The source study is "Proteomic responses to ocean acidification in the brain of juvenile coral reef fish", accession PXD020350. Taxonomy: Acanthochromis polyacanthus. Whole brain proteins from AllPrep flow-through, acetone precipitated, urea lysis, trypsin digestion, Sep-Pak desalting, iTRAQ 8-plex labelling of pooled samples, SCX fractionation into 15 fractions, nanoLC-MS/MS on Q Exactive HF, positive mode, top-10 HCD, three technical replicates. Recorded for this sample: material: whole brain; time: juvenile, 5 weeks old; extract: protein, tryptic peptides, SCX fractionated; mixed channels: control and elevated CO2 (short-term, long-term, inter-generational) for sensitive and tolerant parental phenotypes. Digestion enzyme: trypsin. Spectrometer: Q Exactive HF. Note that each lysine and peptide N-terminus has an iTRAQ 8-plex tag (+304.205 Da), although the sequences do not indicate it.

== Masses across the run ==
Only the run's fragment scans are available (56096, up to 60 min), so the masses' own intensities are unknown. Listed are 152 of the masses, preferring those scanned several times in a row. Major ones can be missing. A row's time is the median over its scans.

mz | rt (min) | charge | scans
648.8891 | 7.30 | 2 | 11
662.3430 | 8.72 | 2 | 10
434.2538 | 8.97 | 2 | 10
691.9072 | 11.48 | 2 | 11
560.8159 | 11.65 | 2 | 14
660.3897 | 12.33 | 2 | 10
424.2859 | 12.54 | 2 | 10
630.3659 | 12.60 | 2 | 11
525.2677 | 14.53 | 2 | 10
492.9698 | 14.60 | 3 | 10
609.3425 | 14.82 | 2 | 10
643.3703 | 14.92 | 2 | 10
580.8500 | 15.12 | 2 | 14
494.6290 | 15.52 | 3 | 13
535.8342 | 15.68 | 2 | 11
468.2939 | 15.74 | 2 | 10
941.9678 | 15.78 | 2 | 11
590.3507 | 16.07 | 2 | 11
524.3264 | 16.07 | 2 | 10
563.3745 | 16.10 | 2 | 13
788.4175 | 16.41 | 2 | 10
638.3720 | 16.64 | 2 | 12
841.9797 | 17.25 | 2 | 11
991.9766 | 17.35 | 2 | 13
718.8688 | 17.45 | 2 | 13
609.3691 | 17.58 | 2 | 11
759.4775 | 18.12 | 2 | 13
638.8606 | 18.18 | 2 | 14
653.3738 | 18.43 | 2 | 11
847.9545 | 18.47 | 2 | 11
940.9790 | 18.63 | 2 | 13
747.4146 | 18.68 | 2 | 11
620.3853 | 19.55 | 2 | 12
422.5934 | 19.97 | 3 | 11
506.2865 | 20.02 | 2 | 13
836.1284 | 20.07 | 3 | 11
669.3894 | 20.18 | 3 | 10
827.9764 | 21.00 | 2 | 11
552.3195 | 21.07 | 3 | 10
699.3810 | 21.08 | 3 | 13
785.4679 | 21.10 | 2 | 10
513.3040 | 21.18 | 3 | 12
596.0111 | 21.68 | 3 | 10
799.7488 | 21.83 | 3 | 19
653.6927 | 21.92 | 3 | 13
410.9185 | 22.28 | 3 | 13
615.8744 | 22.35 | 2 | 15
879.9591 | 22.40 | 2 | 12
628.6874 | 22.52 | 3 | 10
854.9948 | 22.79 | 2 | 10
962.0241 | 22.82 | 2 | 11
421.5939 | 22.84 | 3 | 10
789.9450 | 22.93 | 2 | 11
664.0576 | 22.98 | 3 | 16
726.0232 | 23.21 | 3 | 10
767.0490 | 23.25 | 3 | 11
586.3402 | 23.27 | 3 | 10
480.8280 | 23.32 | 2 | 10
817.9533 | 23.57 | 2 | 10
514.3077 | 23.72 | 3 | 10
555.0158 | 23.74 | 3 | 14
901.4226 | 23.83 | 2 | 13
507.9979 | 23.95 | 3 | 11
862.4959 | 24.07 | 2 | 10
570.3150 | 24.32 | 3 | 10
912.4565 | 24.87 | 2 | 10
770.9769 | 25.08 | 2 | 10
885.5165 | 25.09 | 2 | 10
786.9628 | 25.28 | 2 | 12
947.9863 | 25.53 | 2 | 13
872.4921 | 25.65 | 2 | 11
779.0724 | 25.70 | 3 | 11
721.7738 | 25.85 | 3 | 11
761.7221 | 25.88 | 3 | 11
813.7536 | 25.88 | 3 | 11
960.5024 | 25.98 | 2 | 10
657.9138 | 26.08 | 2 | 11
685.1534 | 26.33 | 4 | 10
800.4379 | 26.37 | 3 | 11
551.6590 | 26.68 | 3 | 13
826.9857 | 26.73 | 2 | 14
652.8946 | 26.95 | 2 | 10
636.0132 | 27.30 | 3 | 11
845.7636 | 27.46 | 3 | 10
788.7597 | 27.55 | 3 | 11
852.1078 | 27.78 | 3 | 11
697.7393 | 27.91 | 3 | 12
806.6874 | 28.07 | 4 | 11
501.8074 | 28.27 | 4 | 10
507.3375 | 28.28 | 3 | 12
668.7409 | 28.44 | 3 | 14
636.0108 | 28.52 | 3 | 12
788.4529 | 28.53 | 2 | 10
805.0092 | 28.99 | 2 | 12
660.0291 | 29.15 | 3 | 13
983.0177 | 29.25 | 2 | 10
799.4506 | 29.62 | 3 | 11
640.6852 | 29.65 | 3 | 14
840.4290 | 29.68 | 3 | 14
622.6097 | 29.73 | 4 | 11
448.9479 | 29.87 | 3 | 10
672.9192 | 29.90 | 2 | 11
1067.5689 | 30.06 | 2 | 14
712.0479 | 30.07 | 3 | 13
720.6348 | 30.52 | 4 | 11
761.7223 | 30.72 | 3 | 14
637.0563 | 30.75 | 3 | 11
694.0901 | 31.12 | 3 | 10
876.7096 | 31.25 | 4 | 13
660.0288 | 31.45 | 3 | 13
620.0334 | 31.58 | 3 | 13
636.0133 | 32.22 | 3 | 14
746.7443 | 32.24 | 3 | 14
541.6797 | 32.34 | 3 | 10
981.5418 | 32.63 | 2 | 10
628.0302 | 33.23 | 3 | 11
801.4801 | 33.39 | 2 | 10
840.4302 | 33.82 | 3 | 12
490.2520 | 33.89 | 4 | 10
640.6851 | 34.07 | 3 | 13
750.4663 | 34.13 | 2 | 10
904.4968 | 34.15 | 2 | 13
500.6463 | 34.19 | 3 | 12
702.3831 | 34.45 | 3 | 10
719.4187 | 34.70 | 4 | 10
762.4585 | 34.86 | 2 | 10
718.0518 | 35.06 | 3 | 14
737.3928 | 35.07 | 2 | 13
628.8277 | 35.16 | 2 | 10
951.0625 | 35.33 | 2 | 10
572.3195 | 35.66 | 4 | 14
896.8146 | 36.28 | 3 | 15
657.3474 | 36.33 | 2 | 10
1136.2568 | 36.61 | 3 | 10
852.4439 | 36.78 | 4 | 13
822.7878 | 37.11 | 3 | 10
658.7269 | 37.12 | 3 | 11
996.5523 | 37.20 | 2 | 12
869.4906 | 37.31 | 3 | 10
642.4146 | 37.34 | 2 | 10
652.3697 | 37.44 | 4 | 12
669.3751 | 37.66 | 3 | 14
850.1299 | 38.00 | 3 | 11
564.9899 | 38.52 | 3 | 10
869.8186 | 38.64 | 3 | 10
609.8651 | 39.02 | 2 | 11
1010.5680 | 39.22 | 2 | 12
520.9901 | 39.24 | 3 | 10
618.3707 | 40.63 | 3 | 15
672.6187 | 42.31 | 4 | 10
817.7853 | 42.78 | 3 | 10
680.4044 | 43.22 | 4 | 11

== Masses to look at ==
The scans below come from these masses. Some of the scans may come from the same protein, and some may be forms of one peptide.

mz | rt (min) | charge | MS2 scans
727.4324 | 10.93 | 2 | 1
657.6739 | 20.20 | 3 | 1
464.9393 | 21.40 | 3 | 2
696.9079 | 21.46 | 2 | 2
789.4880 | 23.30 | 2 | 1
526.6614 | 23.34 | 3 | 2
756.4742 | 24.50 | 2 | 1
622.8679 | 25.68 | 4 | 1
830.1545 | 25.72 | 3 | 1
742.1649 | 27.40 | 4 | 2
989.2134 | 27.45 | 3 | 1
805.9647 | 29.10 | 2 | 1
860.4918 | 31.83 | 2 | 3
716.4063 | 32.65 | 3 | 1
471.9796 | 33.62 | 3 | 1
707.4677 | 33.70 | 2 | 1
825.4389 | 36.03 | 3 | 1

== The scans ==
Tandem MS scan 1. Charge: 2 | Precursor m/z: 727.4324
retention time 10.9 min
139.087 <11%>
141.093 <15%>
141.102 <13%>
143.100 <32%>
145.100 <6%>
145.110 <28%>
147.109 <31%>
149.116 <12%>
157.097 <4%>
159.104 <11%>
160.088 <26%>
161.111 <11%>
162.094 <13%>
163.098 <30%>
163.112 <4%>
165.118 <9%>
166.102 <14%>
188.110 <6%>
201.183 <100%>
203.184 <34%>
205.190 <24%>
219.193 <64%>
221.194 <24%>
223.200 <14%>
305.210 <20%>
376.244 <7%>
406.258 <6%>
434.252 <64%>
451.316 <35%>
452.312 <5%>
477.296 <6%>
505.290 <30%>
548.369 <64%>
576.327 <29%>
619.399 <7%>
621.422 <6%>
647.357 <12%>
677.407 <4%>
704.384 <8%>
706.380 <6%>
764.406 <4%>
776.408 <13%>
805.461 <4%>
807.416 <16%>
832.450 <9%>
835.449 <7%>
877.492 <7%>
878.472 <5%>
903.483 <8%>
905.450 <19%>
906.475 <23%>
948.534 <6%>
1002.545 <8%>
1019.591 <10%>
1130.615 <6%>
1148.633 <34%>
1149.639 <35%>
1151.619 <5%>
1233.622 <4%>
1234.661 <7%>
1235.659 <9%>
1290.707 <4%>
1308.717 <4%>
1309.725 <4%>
Proposed peptide: EAAQQAVK via the M+1 peak
P(correct): 0.99
From: Synaptotagmin binding, cytoplasmic RNA interacting protein, like (A0A3Q1FWQ6)
Matched peaks: 305.210 [tag ion]; 406.258 [a1]; 434.252 [b1]; 451.316 [y1]; 477.296 [a2]; 505.290 [b2]; 576.327 [b3]; 621.422 [y3]; 704.384 [b4]; 832.450 [b5]; 903.483 [b6]; 1002.545 [b7]

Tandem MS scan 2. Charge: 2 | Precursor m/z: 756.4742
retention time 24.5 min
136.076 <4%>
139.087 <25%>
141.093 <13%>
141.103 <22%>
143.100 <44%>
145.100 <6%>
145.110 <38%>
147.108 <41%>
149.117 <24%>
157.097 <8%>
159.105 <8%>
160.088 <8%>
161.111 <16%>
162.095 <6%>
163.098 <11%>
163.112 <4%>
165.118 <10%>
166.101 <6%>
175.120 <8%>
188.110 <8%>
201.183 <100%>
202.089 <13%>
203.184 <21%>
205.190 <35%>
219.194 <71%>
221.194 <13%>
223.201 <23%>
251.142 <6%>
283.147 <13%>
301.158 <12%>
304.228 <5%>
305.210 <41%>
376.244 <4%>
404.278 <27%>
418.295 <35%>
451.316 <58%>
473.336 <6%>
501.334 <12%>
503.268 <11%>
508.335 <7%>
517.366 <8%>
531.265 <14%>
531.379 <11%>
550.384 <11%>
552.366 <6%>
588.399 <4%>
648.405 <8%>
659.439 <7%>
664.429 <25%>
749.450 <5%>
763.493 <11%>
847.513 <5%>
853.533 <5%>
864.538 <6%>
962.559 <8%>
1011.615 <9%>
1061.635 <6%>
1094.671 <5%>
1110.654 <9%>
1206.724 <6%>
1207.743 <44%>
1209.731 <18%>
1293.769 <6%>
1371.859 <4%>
Proposed peptide: PVFTVNVK
P(correct): 0.99
From: Ubiquitin carboxyl-terminal hydrolase (A0A3Q1GEM0)
Matched peaks: 305.210 [tag ion]; 451.316 [y1]; 473.336 [a2]; 501.334 [b2]; 550.384 [y2]; 648.405 [b3]; 664.429 [y3]; 749.450 [b4]; 763.493 [y4]; 847.513 [y5-NH3]; 864.538 [y5]; 962.559 [b6]; 1011.615 [y6]; 1061.635 [b7]

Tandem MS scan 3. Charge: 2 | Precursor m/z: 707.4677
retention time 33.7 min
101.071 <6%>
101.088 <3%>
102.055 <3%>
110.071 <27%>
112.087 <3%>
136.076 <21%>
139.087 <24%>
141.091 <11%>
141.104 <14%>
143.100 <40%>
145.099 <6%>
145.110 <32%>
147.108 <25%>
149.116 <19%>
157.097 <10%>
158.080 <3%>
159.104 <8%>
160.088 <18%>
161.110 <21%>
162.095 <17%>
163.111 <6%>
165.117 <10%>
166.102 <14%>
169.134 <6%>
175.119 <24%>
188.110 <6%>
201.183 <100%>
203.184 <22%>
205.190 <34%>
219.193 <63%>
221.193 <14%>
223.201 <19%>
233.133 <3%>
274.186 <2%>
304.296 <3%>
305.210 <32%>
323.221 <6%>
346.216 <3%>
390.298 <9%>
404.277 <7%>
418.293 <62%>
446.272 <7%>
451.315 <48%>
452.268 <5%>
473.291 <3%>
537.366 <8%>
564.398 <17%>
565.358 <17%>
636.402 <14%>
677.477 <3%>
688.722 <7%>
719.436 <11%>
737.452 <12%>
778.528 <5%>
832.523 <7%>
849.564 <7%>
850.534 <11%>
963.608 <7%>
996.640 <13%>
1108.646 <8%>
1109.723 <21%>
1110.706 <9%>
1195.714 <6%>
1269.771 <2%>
Proposed peptide: LFATILK
P(correct): 0.99
From: Adaptor related protein complex 3 subunit delta 1 (A0A3Q1I2F4)
Matched peaks: 305.210 [tag ion]; 390.298 [a1]; 418.293 [b1]; 451.315 [y1]; 537.366 [a2]; 564.398 [y2]; 565.358 [b2]; 636.402 [b3]; 677.477 [y3]; 719.436 [b4-H2O]; 737.452 [b4]; 778.528 [y4]; 832.523 [b5-H2O]; 849.564 [y5]; 850.534 [b5]; 963.608 [b6]; 996.640 [y6]

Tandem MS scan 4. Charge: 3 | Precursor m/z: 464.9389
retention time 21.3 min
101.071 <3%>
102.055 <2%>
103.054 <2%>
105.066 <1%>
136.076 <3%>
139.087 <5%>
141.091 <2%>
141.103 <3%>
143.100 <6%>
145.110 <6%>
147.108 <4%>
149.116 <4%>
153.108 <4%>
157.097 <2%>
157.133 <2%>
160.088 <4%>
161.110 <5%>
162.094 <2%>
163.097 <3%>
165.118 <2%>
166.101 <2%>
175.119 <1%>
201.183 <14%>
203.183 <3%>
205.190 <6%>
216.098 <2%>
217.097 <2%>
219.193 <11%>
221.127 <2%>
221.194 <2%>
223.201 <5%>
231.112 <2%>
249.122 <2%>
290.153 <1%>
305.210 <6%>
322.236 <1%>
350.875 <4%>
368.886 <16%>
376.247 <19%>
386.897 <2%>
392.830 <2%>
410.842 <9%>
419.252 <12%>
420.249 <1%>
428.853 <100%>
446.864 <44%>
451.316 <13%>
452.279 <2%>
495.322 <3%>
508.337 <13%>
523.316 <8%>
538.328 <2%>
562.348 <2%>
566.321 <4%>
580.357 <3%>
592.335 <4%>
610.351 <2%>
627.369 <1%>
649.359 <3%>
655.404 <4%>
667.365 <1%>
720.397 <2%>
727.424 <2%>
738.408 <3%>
Proposed peptide: AFSQFGK
P(correct): 0.99
From: Synaptotagmin binding, cytoplasmic RNA interacting protein, like (A0A3Q1FWQ6)
Matched peaks: 101.071 [immonium Q]; 305.210 [tag ion]; 376.247 [b1]; 451.316 [y1]; 495.322 [a2]; 508.337 [y2]; 523.316 [b2]; 592.335 [b3-H2O]; 610.351 [b3]; 655.404 [y3]; 720.397 [b4-H2O]; 738.408 [b4]

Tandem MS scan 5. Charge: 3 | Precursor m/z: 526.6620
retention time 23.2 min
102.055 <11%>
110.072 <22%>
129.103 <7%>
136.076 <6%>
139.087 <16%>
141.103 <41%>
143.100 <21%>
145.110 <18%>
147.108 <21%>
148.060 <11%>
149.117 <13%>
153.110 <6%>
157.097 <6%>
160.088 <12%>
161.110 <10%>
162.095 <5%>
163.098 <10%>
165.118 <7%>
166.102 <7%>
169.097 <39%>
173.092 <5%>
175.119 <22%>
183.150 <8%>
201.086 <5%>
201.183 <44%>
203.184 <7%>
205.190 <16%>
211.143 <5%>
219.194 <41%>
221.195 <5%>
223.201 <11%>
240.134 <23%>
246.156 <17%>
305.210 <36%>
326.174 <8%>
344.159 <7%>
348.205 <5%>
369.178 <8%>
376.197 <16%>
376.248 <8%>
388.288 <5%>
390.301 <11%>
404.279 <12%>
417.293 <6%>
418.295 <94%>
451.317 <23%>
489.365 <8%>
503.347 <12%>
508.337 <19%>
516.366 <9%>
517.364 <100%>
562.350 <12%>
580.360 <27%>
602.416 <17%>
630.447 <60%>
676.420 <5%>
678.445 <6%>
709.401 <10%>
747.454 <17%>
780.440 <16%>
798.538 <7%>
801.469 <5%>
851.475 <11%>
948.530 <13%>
Proposed peptide: IVLPAAEKE
P(correct): 0.99
From: NADH dehydrogenase [ubiquinone] 1 beta subcomplex subunit 11, mitochondrial (A0A3Q1GD26)
Matched peaks: 102.055 [immonium E]; 148.060 [y1]; 240.134 [PAA internal]; 305.210 [tag ion]; 369.178 [PAAE internal]; 390.301 [a1]; 418.295 [b1]; 489.365 [a2]; 517.364 [b2]; 562.350 [y2-H2O]; 580.360 [y2]; 630.447 [b3]; 709.401 [y3]; 780.440 [y4]; 798.538 [b5]; 851.475 [y5]; 948.530 [y6]

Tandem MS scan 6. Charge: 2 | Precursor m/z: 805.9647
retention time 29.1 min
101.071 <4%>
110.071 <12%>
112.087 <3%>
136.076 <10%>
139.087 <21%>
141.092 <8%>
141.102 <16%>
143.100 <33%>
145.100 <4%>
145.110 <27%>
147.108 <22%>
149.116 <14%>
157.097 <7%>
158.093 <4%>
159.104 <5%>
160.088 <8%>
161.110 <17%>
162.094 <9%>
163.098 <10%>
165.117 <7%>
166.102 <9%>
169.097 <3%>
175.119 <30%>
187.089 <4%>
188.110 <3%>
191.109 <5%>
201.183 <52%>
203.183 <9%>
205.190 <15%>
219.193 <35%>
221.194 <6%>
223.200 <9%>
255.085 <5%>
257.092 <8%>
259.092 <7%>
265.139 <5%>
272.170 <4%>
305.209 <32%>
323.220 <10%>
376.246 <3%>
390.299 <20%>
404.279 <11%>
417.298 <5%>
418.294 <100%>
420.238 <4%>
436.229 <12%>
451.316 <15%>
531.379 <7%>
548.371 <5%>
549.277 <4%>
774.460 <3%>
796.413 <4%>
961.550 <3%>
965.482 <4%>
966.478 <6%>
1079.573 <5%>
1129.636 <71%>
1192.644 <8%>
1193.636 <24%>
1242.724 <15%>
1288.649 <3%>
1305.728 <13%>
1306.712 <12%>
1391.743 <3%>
Proposed peptide: LPAYLTVQM(ox)VR
P(correct): 0.90
From: Ubiquitin carboxyl-terminal hydrolase (A0A3Q1GEM0)
Matched peaks: 101.071 [immonium Q]; 112.087 [immonium R-NH3]; 136.076 [immonium Y]; 158.093 [y1-NH3]; 175.119 [y1]; 390.299 [a1]; 418.294 [b1]; 549.277 [y4]; 961.550 [y8-CH4SO]; 1079.573 [y9-NH3]; 1129.636 [y10-CH4SO]; 1193.636 [y10]

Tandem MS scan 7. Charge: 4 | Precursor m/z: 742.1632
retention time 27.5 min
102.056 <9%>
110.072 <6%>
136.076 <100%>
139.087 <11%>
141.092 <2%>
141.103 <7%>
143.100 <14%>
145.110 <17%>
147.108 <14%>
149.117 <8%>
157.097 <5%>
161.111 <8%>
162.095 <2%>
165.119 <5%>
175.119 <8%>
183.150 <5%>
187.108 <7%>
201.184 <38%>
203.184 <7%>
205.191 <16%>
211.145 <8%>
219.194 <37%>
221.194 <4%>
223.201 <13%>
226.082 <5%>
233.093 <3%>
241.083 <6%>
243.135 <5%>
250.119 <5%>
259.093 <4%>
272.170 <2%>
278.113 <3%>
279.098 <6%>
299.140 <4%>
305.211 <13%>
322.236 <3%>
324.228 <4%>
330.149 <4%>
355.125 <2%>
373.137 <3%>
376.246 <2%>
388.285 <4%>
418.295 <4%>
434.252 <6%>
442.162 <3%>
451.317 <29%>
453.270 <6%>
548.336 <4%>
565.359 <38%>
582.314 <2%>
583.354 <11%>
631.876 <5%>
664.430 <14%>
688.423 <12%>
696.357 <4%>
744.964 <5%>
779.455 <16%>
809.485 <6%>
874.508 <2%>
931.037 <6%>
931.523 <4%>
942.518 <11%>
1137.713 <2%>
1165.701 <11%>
Proposed peptide: EKEGLPLIEENYYDVNK
P(correct): 0.99
From: NADH dehydrogenase [ubiquinone] 1 beta subcomplex subunit 11, mitochondrial (A0A3Q1GD26)
Matched peaks: 102.056 [immonium E]; 136.076 [immonium Y]; 183.150 [LP-CO internal]; 211.145 [LP internal]; 241.083 [EE-H2O internal]; 243.135 [IE internal]; 250.119 [NY-CO internal]; 259.093 [EE internal]; 278.113 [NY internal]; 279.098 [YD internal]; 305.211 [tag ion]; 324.228 [LPL internal]; 355.125 [EEN-H2O internal]; 373.137 [EEN internal]; 434.252 [b1]; 442.162 [YYD internal]; 451.317 [y1]; 453.270 [PLIE internal]; 548.336 [y2-NH3]; 565.359 [y2]; 582.314 [PLIEE internal]; 583.354 [b5²⁺]; 631.876 [b6²⁺]; 664.430 [y3]; 688.423 [b7²⁺]; 696.357 [PLIEEN internal]; 744.964 [b8²⁺]; 779.455 [y4]; 809.485 [b9²⁺]; 942.518 [y5]; 1137.713 [a5]; 1165.701 [b5]

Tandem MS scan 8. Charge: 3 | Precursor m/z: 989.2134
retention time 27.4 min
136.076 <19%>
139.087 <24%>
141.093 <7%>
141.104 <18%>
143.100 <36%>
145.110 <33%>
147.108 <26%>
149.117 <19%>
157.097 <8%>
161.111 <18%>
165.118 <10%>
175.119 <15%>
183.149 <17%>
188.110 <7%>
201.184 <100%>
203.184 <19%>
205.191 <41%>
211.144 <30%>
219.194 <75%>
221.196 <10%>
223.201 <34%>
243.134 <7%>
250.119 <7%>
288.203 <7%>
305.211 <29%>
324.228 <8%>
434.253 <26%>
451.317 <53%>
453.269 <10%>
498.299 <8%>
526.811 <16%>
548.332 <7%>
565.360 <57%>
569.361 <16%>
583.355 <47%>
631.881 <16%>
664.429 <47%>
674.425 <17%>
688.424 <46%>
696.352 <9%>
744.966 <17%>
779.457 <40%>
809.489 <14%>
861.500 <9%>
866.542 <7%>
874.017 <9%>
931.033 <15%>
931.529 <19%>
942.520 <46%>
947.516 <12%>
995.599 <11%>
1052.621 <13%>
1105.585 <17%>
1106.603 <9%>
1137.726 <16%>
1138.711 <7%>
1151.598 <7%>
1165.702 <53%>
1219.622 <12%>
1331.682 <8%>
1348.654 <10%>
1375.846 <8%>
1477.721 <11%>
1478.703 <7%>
Same neutral mass as scan 7, at another charge and at about the same time. Recurring here: that scan's b7²⁺, b8²⁺, b9²⁺, y1, y2, y3, y4 and y5.
Proposed peptide: EKEGLPLIEENYYDVNK
P(correct): 0.99
From: NADH dehydrogenase [ubiquinone] 1 beta subcomplex subunit 11, mitochondrial (A0A3Q1GD26)
Matched peaks: 136.076 [immonium Y]; 183.149 [LP-CO internal]; 211.144 [LP internal]; 243.134 [IE internal]; 305.211 [tag ion]; 324.228 [LPL internal]; 434.253 [b1]; 451.317 [y1]; 453.269 [PLIE internal]; 498.299 [b3²⁺]; 526.811 [b4²⁺]; 548.332 [y2-NH3]; 565.360 [y2]; 583.355 [b5²⁺]; 631.881 [b6²⁺]; 664.429 [y3]; 688.424 [b7²⁺]; 696.352 [PLIEEN internal]; 744.966 [b8²⁺]; 779.457 [y4]; 809.489 [b9²⁺]; 866.542 [b2]; 874.017 [b10²⁺]; 931.033 [b11²⁺]; 931.529 [b11²⁺ M+1]; 942.520 [y5]; 995.599 [b3]; 1052.621 [b4]; 1105.585 [y6]; 1151.598 [b14²⁺]; 1165.702 [b5]; 1219.622 [y7]; 1348.654 [y8]; 1375.846 [b7]; 1477.721 [y9]

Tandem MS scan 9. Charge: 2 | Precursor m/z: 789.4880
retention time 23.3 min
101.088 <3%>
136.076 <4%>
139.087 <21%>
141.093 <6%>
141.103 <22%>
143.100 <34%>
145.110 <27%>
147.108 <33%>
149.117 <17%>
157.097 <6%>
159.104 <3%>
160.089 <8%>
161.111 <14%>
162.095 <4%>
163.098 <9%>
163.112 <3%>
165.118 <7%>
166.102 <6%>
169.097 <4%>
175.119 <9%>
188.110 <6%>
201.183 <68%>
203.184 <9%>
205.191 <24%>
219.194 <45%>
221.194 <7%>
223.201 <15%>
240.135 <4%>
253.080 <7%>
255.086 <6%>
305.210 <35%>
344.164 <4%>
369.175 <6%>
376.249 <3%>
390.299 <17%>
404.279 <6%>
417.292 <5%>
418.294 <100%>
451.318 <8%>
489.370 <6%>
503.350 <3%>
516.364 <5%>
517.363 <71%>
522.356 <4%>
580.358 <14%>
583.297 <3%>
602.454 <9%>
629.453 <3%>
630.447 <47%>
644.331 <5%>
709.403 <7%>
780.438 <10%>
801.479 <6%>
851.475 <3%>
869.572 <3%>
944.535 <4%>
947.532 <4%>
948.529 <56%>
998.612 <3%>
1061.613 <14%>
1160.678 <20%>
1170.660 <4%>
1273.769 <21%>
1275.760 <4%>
The same neutral mass as scan 5, at another charge and at about the same time. Shared peaks include that scan's b1, b2, b3, y2, y3, y4, y5 and y6.
Proposed peptide: IVLPAAEKE
P(correct): 0.99
From: NADH dehydrogenase [ubiquinone] 1 beta subcomplex subunit 11, mitochondrial (A0A3Q1GD26)
Matched peaks: 141.103 [PA-CO internal]; 169.097 [PA internal]; 240.135 [PAA internal]; 305.210 [tag ion]; 369.175 [PAAE internal]; 390.299 [a1]; 418.294 [b1]; 489.370 [a2]; 517.363 [b2]; 580.358 [y2]; 602.454 [a3]; 630.447 [b3]; 709.403 [y3]; 780.438 [y4]; 801.479 [PAAEK internal]; 851.475 [y5]; 869.572 [b6]; 948.529 [y6]; 998.612 [b7]; 1061.613 [y7]; 1160.678 [y8]

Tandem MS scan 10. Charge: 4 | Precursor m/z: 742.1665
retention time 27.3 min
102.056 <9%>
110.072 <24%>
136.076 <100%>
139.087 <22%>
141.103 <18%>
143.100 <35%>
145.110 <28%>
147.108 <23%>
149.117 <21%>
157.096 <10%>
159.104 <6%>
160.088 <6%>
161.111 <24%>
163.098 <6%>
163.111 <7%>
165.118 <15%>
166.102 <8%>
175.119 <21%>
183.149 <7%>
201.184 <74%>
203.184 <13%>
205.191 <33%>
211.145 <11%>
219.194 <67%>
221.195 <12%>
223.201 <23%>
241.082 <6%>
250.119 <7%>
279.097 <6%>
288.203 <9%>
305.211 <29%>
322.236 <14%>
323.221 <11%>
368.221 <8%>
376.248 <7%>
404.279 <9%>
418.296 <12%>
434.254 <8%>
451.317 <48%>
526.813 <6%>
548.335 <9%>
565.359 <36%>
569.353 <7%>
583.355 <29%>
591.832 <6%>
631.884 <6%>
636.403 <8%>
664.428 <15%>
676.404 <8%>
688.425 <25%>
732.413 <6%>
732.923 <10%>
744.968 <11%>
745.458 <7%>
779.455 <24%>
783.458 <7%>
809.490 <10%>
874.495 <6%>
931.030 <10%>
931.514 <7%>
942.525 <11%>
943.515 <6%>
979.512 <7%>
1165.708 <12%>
Same precursor as scan 7 and at about the same time. Shared peaks include that scan's b7²⁺, b8²⁺, b9²⁺, y1, y2, y3, y4 and y5.
Proposed peptide: EKEGLPLIEENYYDVNK
P(correct): 0.90
From: NADH dehydrogenase [ubiquinone] 1 beta subcomplex subunit 11, mitochondrial (A0A3Q1GD26)
Matched peaks: 102.056 [immonium E]; 136.076 [immonium Y]; 305.211 [tag ion]; 434.254 [b1]; 451.317 [y1]; 526.813 [b4²⁺]; 548.335 [y2-NH3]; 565.359 [y2]; 583.355 [b5²⁺]; 631.884 [b6²⁺]; 664.428 [y3]; 688.425 [b7²⁺]; 744.968 [b8²⁺]; 779.455 [y4]; 809.490 [b9²⁺]; 931.030 [b11²⁺]; 942.525 [y5]; 1165.708 [b5]

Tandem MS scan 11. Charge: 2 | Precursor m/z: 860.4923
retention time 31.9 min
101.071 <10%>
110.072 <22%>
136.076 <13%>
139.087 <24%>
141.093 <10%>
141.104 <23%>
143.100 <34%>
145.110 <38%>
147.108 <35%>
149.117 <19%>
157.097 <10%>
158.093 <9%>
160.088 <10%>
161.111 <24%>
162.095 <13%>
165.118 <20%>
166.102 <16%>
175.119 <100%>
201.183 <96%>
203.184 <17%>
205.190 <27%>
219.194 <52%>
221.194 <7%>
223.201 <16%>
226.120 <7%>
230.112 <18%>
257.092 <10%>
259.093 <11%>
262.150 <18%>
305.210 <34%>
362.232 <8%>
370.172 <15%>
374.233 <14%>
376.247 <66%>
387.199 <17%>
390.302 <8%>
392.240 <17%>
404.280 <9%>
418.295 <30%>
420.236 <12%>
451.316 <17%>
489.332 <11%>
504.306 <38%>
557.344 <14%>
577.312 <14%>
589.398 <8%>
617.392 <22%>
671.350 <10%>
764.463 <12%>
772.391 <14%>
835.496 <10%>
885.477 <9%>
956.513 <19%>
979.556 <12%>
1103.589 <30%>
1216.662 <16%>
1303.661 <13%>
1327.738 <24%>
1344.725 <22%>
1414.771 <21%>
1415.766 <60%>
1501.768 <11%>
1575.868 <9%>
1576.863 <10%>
Proposed peptide: AQLFALTGVQPDR
P(correct): 0.90
From: Ubiquitin carboxyl-terminal hydrolase (A0A3Q1GEM0)
Matched peaks: 101.071 [immonium Q]; 158.093 [y1-NH3]; 175.119 [y1]; 305.210 [tag ion]; 370.172 [y3-NH3]; 376.247 [b1]; 387.199 [y3]; 504.306 [b2]; 589.398 [a3]; 617.392 [b3]; 671.350 [y6]; 764.463 [b4]; 772.391 [y7]; 835.496 [b5]; 885.477 [y8]; 956.513 [y9]; 1103.589 [y10]; 1216.662 [y11]; 1344.725 [y12]

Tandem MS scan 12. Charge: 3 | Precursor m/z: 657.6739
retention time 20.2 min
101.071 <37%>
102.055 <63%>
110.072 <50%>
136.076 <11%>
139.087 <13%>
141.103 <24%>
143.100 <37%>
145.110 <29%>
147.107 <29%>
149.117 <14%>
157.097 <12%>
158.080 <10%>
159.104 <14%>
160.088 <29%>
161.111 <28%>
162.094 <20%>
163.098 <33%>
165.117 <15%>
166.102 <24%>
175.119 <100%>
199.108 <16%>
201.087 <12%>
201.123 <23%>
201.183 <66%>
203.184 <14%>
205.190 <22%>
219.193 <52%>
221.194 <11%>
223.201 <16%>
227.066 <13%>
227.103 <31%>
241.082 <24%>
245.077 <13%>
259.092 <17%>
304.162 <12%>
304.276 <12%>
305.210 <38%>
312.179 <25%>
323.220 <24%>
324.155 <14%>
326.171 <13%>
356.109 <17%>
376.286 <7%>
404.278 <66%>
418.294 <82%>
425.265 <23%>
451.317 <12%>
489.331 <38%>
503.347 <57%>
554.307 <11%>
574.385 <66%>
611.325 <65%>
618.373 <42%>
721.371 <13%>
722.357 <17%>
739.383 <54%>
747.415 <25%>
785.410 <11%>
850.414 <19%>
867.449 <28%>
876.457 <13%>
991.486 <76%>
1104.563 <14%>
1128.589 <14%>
Proposed peptide: LAEEEDLQQGELHR
P(correct): 0.99
From: Rabenosyn, RAB effector (A0A3Q1FN83)
Matched peaks: 101.071 [immonium Q]; 102.055 [immonium E]; 110.072 [immonium H]; 175.119 [y1]; 305.210 [tag ion]; 312.179 [y2]; 418.294 [b1]; 425.265 [y3]; 489.331 [b2]; 554.307 [y4]; 611.325 [y5]; 618.373 [b3]; 721.371 [y6-H2O]; 722.357 [y6-NH3]; 739.383 [y6]; 747.415 [b4]; 850.414 [y7-NH3]; 867.449 [y7]; 876.457 [b5]; 991.486 [b6]; 1104.563 [b7]

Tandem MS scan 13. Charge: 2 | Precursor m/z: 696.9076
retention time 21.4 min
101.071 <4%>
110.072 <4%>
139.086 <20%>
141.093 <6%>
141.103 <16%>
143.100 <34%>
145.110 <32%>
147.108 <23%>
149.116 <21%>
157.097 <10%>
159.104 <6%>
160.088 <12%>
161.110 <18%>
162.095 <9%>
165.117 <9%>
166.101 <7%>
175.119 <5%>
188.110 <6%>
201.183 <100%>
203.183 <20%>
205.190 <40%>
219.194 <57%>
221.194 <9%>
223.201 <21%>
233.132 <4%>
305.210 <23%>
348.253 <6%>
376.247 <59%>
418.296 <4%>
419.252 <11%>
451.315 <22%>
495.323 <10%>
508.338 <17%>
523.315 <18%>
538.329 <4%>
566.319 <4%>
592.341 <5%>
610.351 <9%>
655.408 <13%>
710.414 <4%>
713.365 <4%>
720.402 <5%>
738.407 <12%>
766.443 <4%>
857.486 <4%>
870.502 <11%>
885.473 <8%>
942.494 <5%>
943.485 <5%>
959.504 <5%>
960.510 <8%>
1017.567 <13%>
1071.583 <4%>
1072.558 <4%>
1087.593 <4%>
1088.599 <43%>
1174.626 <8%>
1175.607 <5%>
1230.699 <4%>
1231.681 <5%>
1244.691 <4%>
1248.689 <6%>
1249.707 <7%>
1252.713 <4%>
The same neutral mass as scan 4, in a different charge state and at about the same time. Shared peaks include that scan's b1, b2, b3, b4, y1, y2 and y3.
Proposed peptide: AFSQFGK
P(correct): 0.99
From: Synaptotagmin binding, cytoplasmic RNA interacting protein, like (A0A3Q1FWQ6)
Matched peaks: 101.071 [immonium Q]; 305.210 [tag ion]; 348.253 [a1]; 376.247 [b1]; 451.315 [y1]; 495.323 [a2]; 508.338 [y2]; 523.315 [b2]; 592.341 [b3-H2O]; 610.351 [b3]; 655.408 [y3]; 710.414 [a4]; 720.402 [b4-H2O]; 738.407 [b4]; 766.443 [y4-NH3]; 870.502 [y5]; 885.473 [b5]; 942.494 [b6]; 1017.567 [y6]

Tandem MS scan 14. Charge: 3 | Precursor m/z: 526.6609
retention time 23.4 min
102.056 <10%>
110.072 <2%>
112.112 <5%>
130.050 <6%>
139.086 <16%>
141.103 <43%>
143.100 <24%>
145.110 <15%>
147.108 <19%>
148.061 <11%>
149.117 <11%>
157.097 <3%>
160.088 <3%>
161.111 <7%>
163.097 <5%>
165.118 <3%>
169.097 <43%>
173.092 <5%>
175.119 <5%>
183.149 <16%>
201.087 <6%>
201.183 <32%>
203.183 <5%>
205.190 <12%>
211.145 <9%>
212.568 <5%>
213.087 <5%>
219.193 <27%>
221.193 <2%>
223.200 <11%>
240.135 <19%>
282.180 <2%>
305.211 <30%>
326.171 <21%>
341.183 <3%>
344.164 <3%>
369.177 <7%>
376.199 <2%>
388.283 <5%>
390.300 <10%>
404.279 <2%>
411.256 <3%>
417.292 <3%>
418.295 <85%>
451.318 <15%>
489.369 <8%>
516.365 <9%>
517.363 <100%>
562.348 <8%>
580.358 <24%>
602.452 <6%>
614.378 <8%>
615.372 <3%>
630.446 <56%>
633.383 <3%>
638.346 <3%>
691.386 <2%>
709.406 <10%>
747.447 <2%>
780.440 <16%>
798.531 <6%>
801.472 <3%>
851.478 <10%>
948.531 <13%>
Same neutral mass as scan 9, in a different charge state and at about the same time. Recurring here: scan 9's b1, b2, b3, y2, y3, y4, y5 and y6.
Proposed peptide: IVLPAAEKE
P(correct): 0.99
From: NADH dehydrogenase [ubiquinone] 1 beta subcomplex subunit 11, mitochondrial (A0A3Q1GD26)
Matched peaks: 102.056 [immonium E]; 130.050 [y1-H2O]; 141.103 [PA-CO internal]; 148.061 [y1]; 169.097 [PA internal]; 173.092 [AE-CO internal]; 183.149 [LP-CO internal]; 201.087 [AE internal]; 211.145 [LP internal]; 240.135 [PAA internal]; 282.180 [LPA internal]; 305.211 [tag ion]; 369.177 [PAAE internal]; 390.300 [a1]; 418.295 [b1]; 489.369 [a2]; 517.363 [b2]; 562.348 [y2-H2O]; 580.358 [y2]; 602.452 [a3]; 615.372 [AEK-H2O internal]; 630.446 [b3]; 633.383 [AEK internal]; 691.386 [y3-H2O]; 709.406 [y3]; 780.440 [y4]; 798.531 [b5]; 801.472 [PAAEK internal]; 851.478 [y5]; 948.531 [y6]

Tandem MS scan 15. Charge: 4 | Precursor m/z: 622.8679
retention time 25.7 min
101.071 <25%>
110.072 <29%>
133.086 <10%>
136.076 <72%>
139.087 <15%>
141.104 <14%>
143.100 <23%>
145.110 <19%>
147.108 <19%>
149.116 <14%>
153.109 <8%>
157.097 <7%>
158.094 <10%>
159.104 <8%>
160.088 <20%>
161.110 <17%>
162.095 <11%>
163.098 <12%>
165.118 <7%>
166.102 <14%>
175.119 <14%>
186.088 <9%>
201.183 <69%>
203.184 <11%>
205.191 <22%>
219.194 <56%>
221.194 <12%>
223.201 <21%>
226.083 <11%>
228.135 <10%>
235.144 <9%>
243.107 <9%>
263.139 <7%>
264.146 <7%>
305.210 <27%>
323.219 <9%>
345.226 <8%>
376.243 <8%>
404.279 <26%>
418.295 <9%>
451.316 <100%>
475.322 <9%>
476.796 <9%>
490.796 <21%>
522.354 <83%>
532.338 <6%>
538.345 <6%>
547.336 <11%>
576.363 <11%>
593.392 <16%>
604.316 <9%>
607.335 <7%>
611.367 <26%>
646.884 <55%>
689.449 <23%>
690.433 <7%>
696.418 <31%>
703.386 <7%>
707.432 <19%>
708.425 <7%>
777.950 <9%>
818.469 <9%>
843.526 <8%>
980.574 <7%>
Proposed peptide: VATLPGHIQAVYVQNAAK
P(correct): 0.99
From: Adaptor related protein complex 3 subunit delta 1 (A0A3Q1I2F4)
Matched peaks: 101.071 [immonium Q]; 110.072 [immonium H]; 136.076 [immonium Y]; 158.094 [NA-CO internal]; 186.088 [NA internal]; 228.135 [VQ internal]; 235.144 [VY-CO internal]; 243.107 [QN internal]; 263.139 [VY internal]; 305.210 [tag ion]; 404.279 [b1]; 451.316 [y1]; 475.322 [b2]; 490.796 [b7²⁺]; 522.354 [y2]; 547.336 [b8²⁺]; 576.363 [b3]; 593.392 [y3]; 604.316 [PGHIQA internal]; 611.367 [b9²⁺]; 646.884 [b10²⁺]; 689.449 [b4]; 696.418 [b11²⁺]; 707.432 [y4]; 777.950 [b12²⁺]; 818.469 [y5-NH3]; 843.526 [b6]; 980.574 [b7]

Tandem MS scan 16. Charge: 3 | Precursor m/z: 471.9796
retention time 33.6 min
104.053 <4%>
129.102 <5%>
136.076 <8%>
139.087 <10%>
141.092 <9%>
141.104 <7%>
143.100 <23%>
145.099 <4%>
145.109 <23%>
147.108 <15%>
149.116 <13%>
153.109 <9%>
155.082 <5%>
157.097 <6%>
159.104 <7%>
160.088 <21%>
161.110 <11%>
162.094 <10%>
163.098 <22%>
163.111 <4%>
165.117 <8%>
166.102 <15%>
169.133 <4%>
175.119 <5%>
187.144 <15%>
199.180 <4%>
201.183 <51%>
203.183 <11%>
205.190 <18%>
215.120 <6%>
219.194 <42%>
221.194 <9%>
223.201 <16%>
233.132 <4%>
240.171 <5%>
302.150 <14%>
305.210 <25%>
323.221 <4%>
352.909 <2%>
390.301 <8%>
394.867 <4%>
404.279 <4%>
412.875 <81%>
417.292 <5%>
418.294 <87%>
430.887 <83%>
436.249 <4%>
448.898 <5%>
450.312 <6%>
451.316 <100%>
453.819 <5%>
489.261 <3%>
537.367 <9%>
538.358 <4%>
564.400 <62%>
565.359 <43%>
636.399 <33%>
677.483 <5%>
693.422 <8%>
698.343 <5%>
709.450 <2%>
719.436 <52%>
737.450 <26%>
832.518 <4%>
Same neutral mass as scan 3, in a different charge state and at about the same time. Shared peaks include scan 3's b1, b2, b3, b4, y1, y2 and y3.
Proposed peptide: LFATILK
P(correct): 0.99
From: Adaptor related protein complex 3 subunit delta 1 (A0A3Q1I2F4)
Matched peaks: 305.210 [tag ion]; 390.301 [a1]; 418.294 [b1]; 451.316 [y1]; 537.367 [a2]; 564.400 [y2]; 565.359 [b2]; 636.399 [b3]; 677.483 [y3]; 709.450 [a4]; 719.436 [b4-H2O]; 737.450 [b4]; 832.518 [b5-H2O]

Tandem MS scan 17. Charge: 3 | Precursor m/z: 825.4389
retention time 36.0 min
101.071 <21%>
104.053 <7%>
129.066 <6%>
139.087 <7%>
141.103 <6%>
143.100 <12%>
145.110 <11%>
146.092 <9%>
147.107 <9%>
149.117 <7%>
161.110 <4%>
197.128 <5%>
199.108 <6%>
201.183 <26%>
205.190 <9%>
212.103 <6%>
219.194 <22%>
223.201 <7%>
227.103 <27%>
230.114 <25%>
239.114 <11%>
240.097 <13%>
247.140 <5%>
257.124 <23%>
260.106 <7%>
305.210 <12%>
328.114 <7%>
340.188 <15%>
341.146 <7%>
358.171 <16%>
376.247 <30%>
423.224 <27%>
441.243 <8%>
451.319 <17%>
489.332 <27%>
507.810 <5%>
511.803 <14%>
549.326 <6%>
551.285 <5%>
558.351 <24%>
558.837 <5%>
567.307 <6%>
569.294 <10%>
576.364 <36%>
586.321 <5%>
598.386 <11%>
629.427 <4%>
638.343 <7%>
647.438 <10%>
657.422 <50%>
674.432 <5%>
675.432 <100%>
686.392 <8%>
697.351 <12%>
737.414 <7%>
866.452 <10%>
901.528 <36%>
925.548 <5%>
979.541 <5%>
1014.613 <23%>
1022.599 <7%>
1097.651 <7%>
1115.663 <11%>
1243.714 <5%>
Proposed peptide: FDAVELNTEEPPMVFK
P(correct): 0.90
From: Ubiquitin carboxyl-terminal hydrolase (A0A3Q1GEM0)
Matched peaks: 104.053 [immonium M]; 305.210 [tag ion]; 451.319 [y1]; 511.803 [y6²⁺]; 567.307 [b2]; 598.386 [y2]; 638.343 [b3]; 737.414 [b4]; 866.452 [b5]; 925.548 [y5]; 979.541 [b6]; 1022.599 [y6]

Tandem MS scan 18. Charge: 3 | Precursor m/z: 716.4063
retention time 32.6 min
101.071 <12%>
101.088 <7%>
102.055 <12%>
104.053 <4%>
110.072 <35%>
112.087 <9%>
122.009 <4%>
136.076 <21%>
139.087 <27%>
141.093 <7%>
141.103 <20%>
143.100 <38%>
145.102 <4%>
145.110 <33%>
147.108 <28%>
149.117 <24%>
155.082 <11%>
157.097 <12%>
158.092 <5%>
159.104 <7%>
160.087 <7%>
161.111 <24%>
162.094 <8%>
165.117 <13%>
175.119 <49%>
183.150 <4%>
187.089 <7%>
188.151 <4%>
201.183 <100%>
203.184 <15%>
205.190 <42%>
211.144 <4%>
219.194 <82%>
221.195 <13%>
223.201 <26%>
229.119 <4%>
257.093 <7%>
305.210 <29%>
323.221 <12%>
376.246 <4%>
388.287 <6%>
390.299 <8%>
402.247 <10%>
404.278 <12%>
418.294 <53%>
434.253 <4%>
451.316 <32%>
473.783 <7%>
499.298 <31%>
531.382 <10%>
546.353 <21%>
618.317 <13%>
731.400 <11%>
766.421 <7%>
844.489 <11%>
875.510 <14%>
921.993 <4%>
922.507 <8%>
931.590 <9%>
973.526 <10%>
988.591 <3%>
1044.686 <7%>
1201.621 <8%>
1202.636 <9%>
Proposed peptide: LSGRLDEVELLSENLR
P(correct): 0.99
From: Rabenosyn, RAB effector (A0A3Q1FN83)
Matched peaks: 102.055 [immonium E]; 112.087 [immonium R-NH3]; 158.092 [y1-NH3]; 175.119 [y1]; 305.210 [tag ion]; 390.299 [a1]; 402.247 [y3]; 418.294 [b1]; 473.783 [b6²⁺]; 618.317 [y5]; 731.400 [y6]; 844.489 [y7]; 921.993 [b14-NH3²⁺]; 973.526 [y8]
Likely also present: LQITDLLIKPVQR [z=3] - 499.298 [y4]; 546.353 [b2]; 875.510 [b5]; 931.590 [y5]; 988.591 [b6]

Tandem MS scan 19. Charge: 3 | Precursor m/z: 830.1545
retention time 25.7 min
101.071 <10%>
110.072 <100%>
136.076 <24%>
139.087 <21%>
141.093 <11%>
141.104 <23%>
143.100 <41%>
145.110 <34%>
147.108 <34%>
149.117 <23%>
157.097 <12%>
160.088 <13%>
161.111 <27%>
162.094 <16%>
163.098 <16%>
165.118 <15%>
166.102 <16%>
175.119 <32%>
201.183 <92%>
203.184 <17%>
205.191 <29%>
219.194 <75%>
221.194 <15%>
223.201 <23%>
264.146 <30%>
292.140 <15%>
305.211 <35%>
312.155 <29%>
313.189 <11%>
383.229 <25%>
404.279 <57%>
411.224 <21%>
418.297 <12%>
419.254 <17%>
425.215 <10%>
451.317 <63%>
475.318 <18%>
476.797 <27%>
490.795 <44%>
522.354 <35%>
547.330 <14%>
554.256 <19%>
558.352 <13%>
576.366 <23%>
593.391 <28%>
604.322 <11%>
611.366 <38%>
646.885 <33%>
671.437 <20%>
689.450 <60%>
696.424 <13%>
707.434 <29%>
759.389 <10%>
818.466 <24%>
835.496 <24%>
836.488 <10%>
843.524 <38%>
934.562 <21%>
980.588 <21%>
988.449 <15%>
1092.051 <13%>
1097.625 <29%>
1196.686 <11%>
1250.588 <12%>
The same neutral mass as scan 15, in a different charge state and at about the same time. The peaks in common include that scan's b7²⁺, b9²⁺, b10²⁺, b11²⁺, y1, y2, y3 and y4.
Proposed peptide: VATLPGHIQAVYVQNAAK
P(correct): 0.99
From: Adaptor related protein complex 3 subunit delta 1 (A0A3Q1I2F4)
Matched peaks: 101.071 [immonium Q]; 110.072 [immonium H]; 136.076 [immonium Y]; 292.140 [PGH internal]; 305.211 [tag ion]; 313.189 [IQA internal]; 383.229 [ATLP internal]; 404.279 [b1]; 451.317 [y1]; 475.318 [b2]; 490.795 [b7²⁺]; 522.354 [y2]; 558.352 [b3-H2O]; 576.366 [b3]; 593.391 [y3]; 604.322 [PGHIQA internal]; 611.366 [b9²⁺]; 646.885 [b10²⁺]; 671.437 [b4-H2O]; 689.450 [b4]; 696.424 [b11²⁺]; 707.434 [y4]; 818.466 [y5-NH3]; 835.496 [y5]; 843.524 [b6]; 934.562 [y6]; 980.588 [b7]; 1097.625 [y7]; 1196.686 [y8]

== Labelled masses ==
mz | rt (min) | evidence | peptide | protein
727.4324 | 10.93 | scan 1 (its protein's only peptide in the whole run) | EAAQQAVK via the M+1 peak | Synaptotagmin binding, cytoplasmic RNA interacting protein, like (A0A3Q1FWQ6) (rests on one peptide)
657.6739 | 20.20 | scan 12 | LAEEEDLQQGELHR | Rabenosyn, RAB effector (A0A3Q1FN83)
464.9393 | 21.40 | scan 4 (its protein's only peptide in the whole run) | AFSQFGK | Synaptotagmin binding, cytoplasmic RNA interacting protein, like (A0A3Q1FWQ6) (rests on one peptide)
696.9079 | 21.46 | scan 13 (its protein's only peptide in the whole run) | AFSQFGK | Synaptotagmin binding, cytoplasmic RNA interacting protein, like (A0A3Q1FWQ6) (rests on one peptide)
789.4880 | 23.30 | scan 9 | IVLPAAEKE | NADH dehydrogenase [ubiquinone] 1 beta subcomplex subunit 11, mitochondrial (A0A3Q1GD26)
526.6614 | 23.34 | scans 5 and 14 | IVLPAAEKE | NADH dehydrogenase [ubiquinone] 1 beta subcomplex subunit 11, mitochondrial (A0A3Q1GD26)
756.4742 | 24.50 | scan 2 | PVFTVNVK | Ubiquitin carboxyl-terminal hydrolase (A0A3Q1GEM0)
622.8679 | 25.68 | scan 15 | VATLPGHIQAVYVQNAAK | Adaptor related protein complex 3 subunit delta 1 (A0A3Q1I2F4)
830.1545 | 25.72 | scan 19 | VATLPGHIQAVYVQNAAK | Adaptor related protein complex 3 subunit delta 1 (A0A3Q1I2F4)
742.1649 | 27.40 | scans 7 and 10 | EKEGLPLIEENYYDVNK | NADH dehydrogenase [ubiquinone] 1 beta subcomplex subunit 11, mitochondrial (A0A3Q1GD26)
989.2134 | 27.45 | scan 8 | EKEGLPLIEENYYDVNK | NADH dehydrogenase [ubiquinone] 1 beta subcomplex subunit 11, mitochondrial (A0A3Q1GD26)
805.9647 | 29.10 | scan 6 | LPAYLTVQM(ox)VR | Ubiquitin carboxyl-terminal hydrolase (A0A3Q1GEM0)
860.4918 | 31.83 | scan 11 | AQLFALTGVQPDR | Ubiquitin carboxyl-terminal hydrolase (A0A3Q1GEM0)
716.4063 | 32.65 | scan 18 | LSGRLDEVELLSENLR | Rabenosyn, RAB effector (A0A3Q1FN83)
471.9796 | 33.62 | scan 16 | LFATILK | Adaptor related protein complex 3 subunit delta 1 (A0A3Q1I2F4)
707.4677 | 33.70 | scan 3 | LFATILK | Adaptor related protein complex 3 subunit delta 1 (A0A3Q1I2F4)
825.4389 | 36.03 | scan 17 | FDAVELNTEEPPMVFK | Ubiquitin carboxyl-terminal hydrolase (A0A3Q1GEM0)

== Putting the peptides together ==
- Scans 1, 4 and 13: 2 peptides of Synaptotagmin binding, cytoplasmic RNA interacting protein, like (A0A3Q1FWQ6). These scans cover residues 214-221 and 357-363 of its 544 residues.
- Scans 2, 6, 11 and 17: 4 peptides of Ubiquitin carboxyl-terminal hydrolase (A0A3Q1GEM0). These scans cover residues 2-9, 15-43 and 319-329 of its 491 residues.
- Scans 3, 15, 16 and 19: 2 peptides of Adaptor related protein complex 3 subunit delta 1 (A0A3Q1I2F4). These scans cover residues 508-532 of its 1160 residues.
- Scans 5, 7, 8, 9, 10 and 14: 2 peptides of NADH dehydrogenase [ubiquinone] 1 beta subcomplex subunit 11, mitochondrial (A0A3Q1GD26). These scans cover residues 119-144 of its 144 residues.
- Scans 12 and 18: 2 peptides of Rabenosyn, RAB effector (A0A3Q1FN83). These scans cover residues 519-532 and 750-765 of its 779 residues.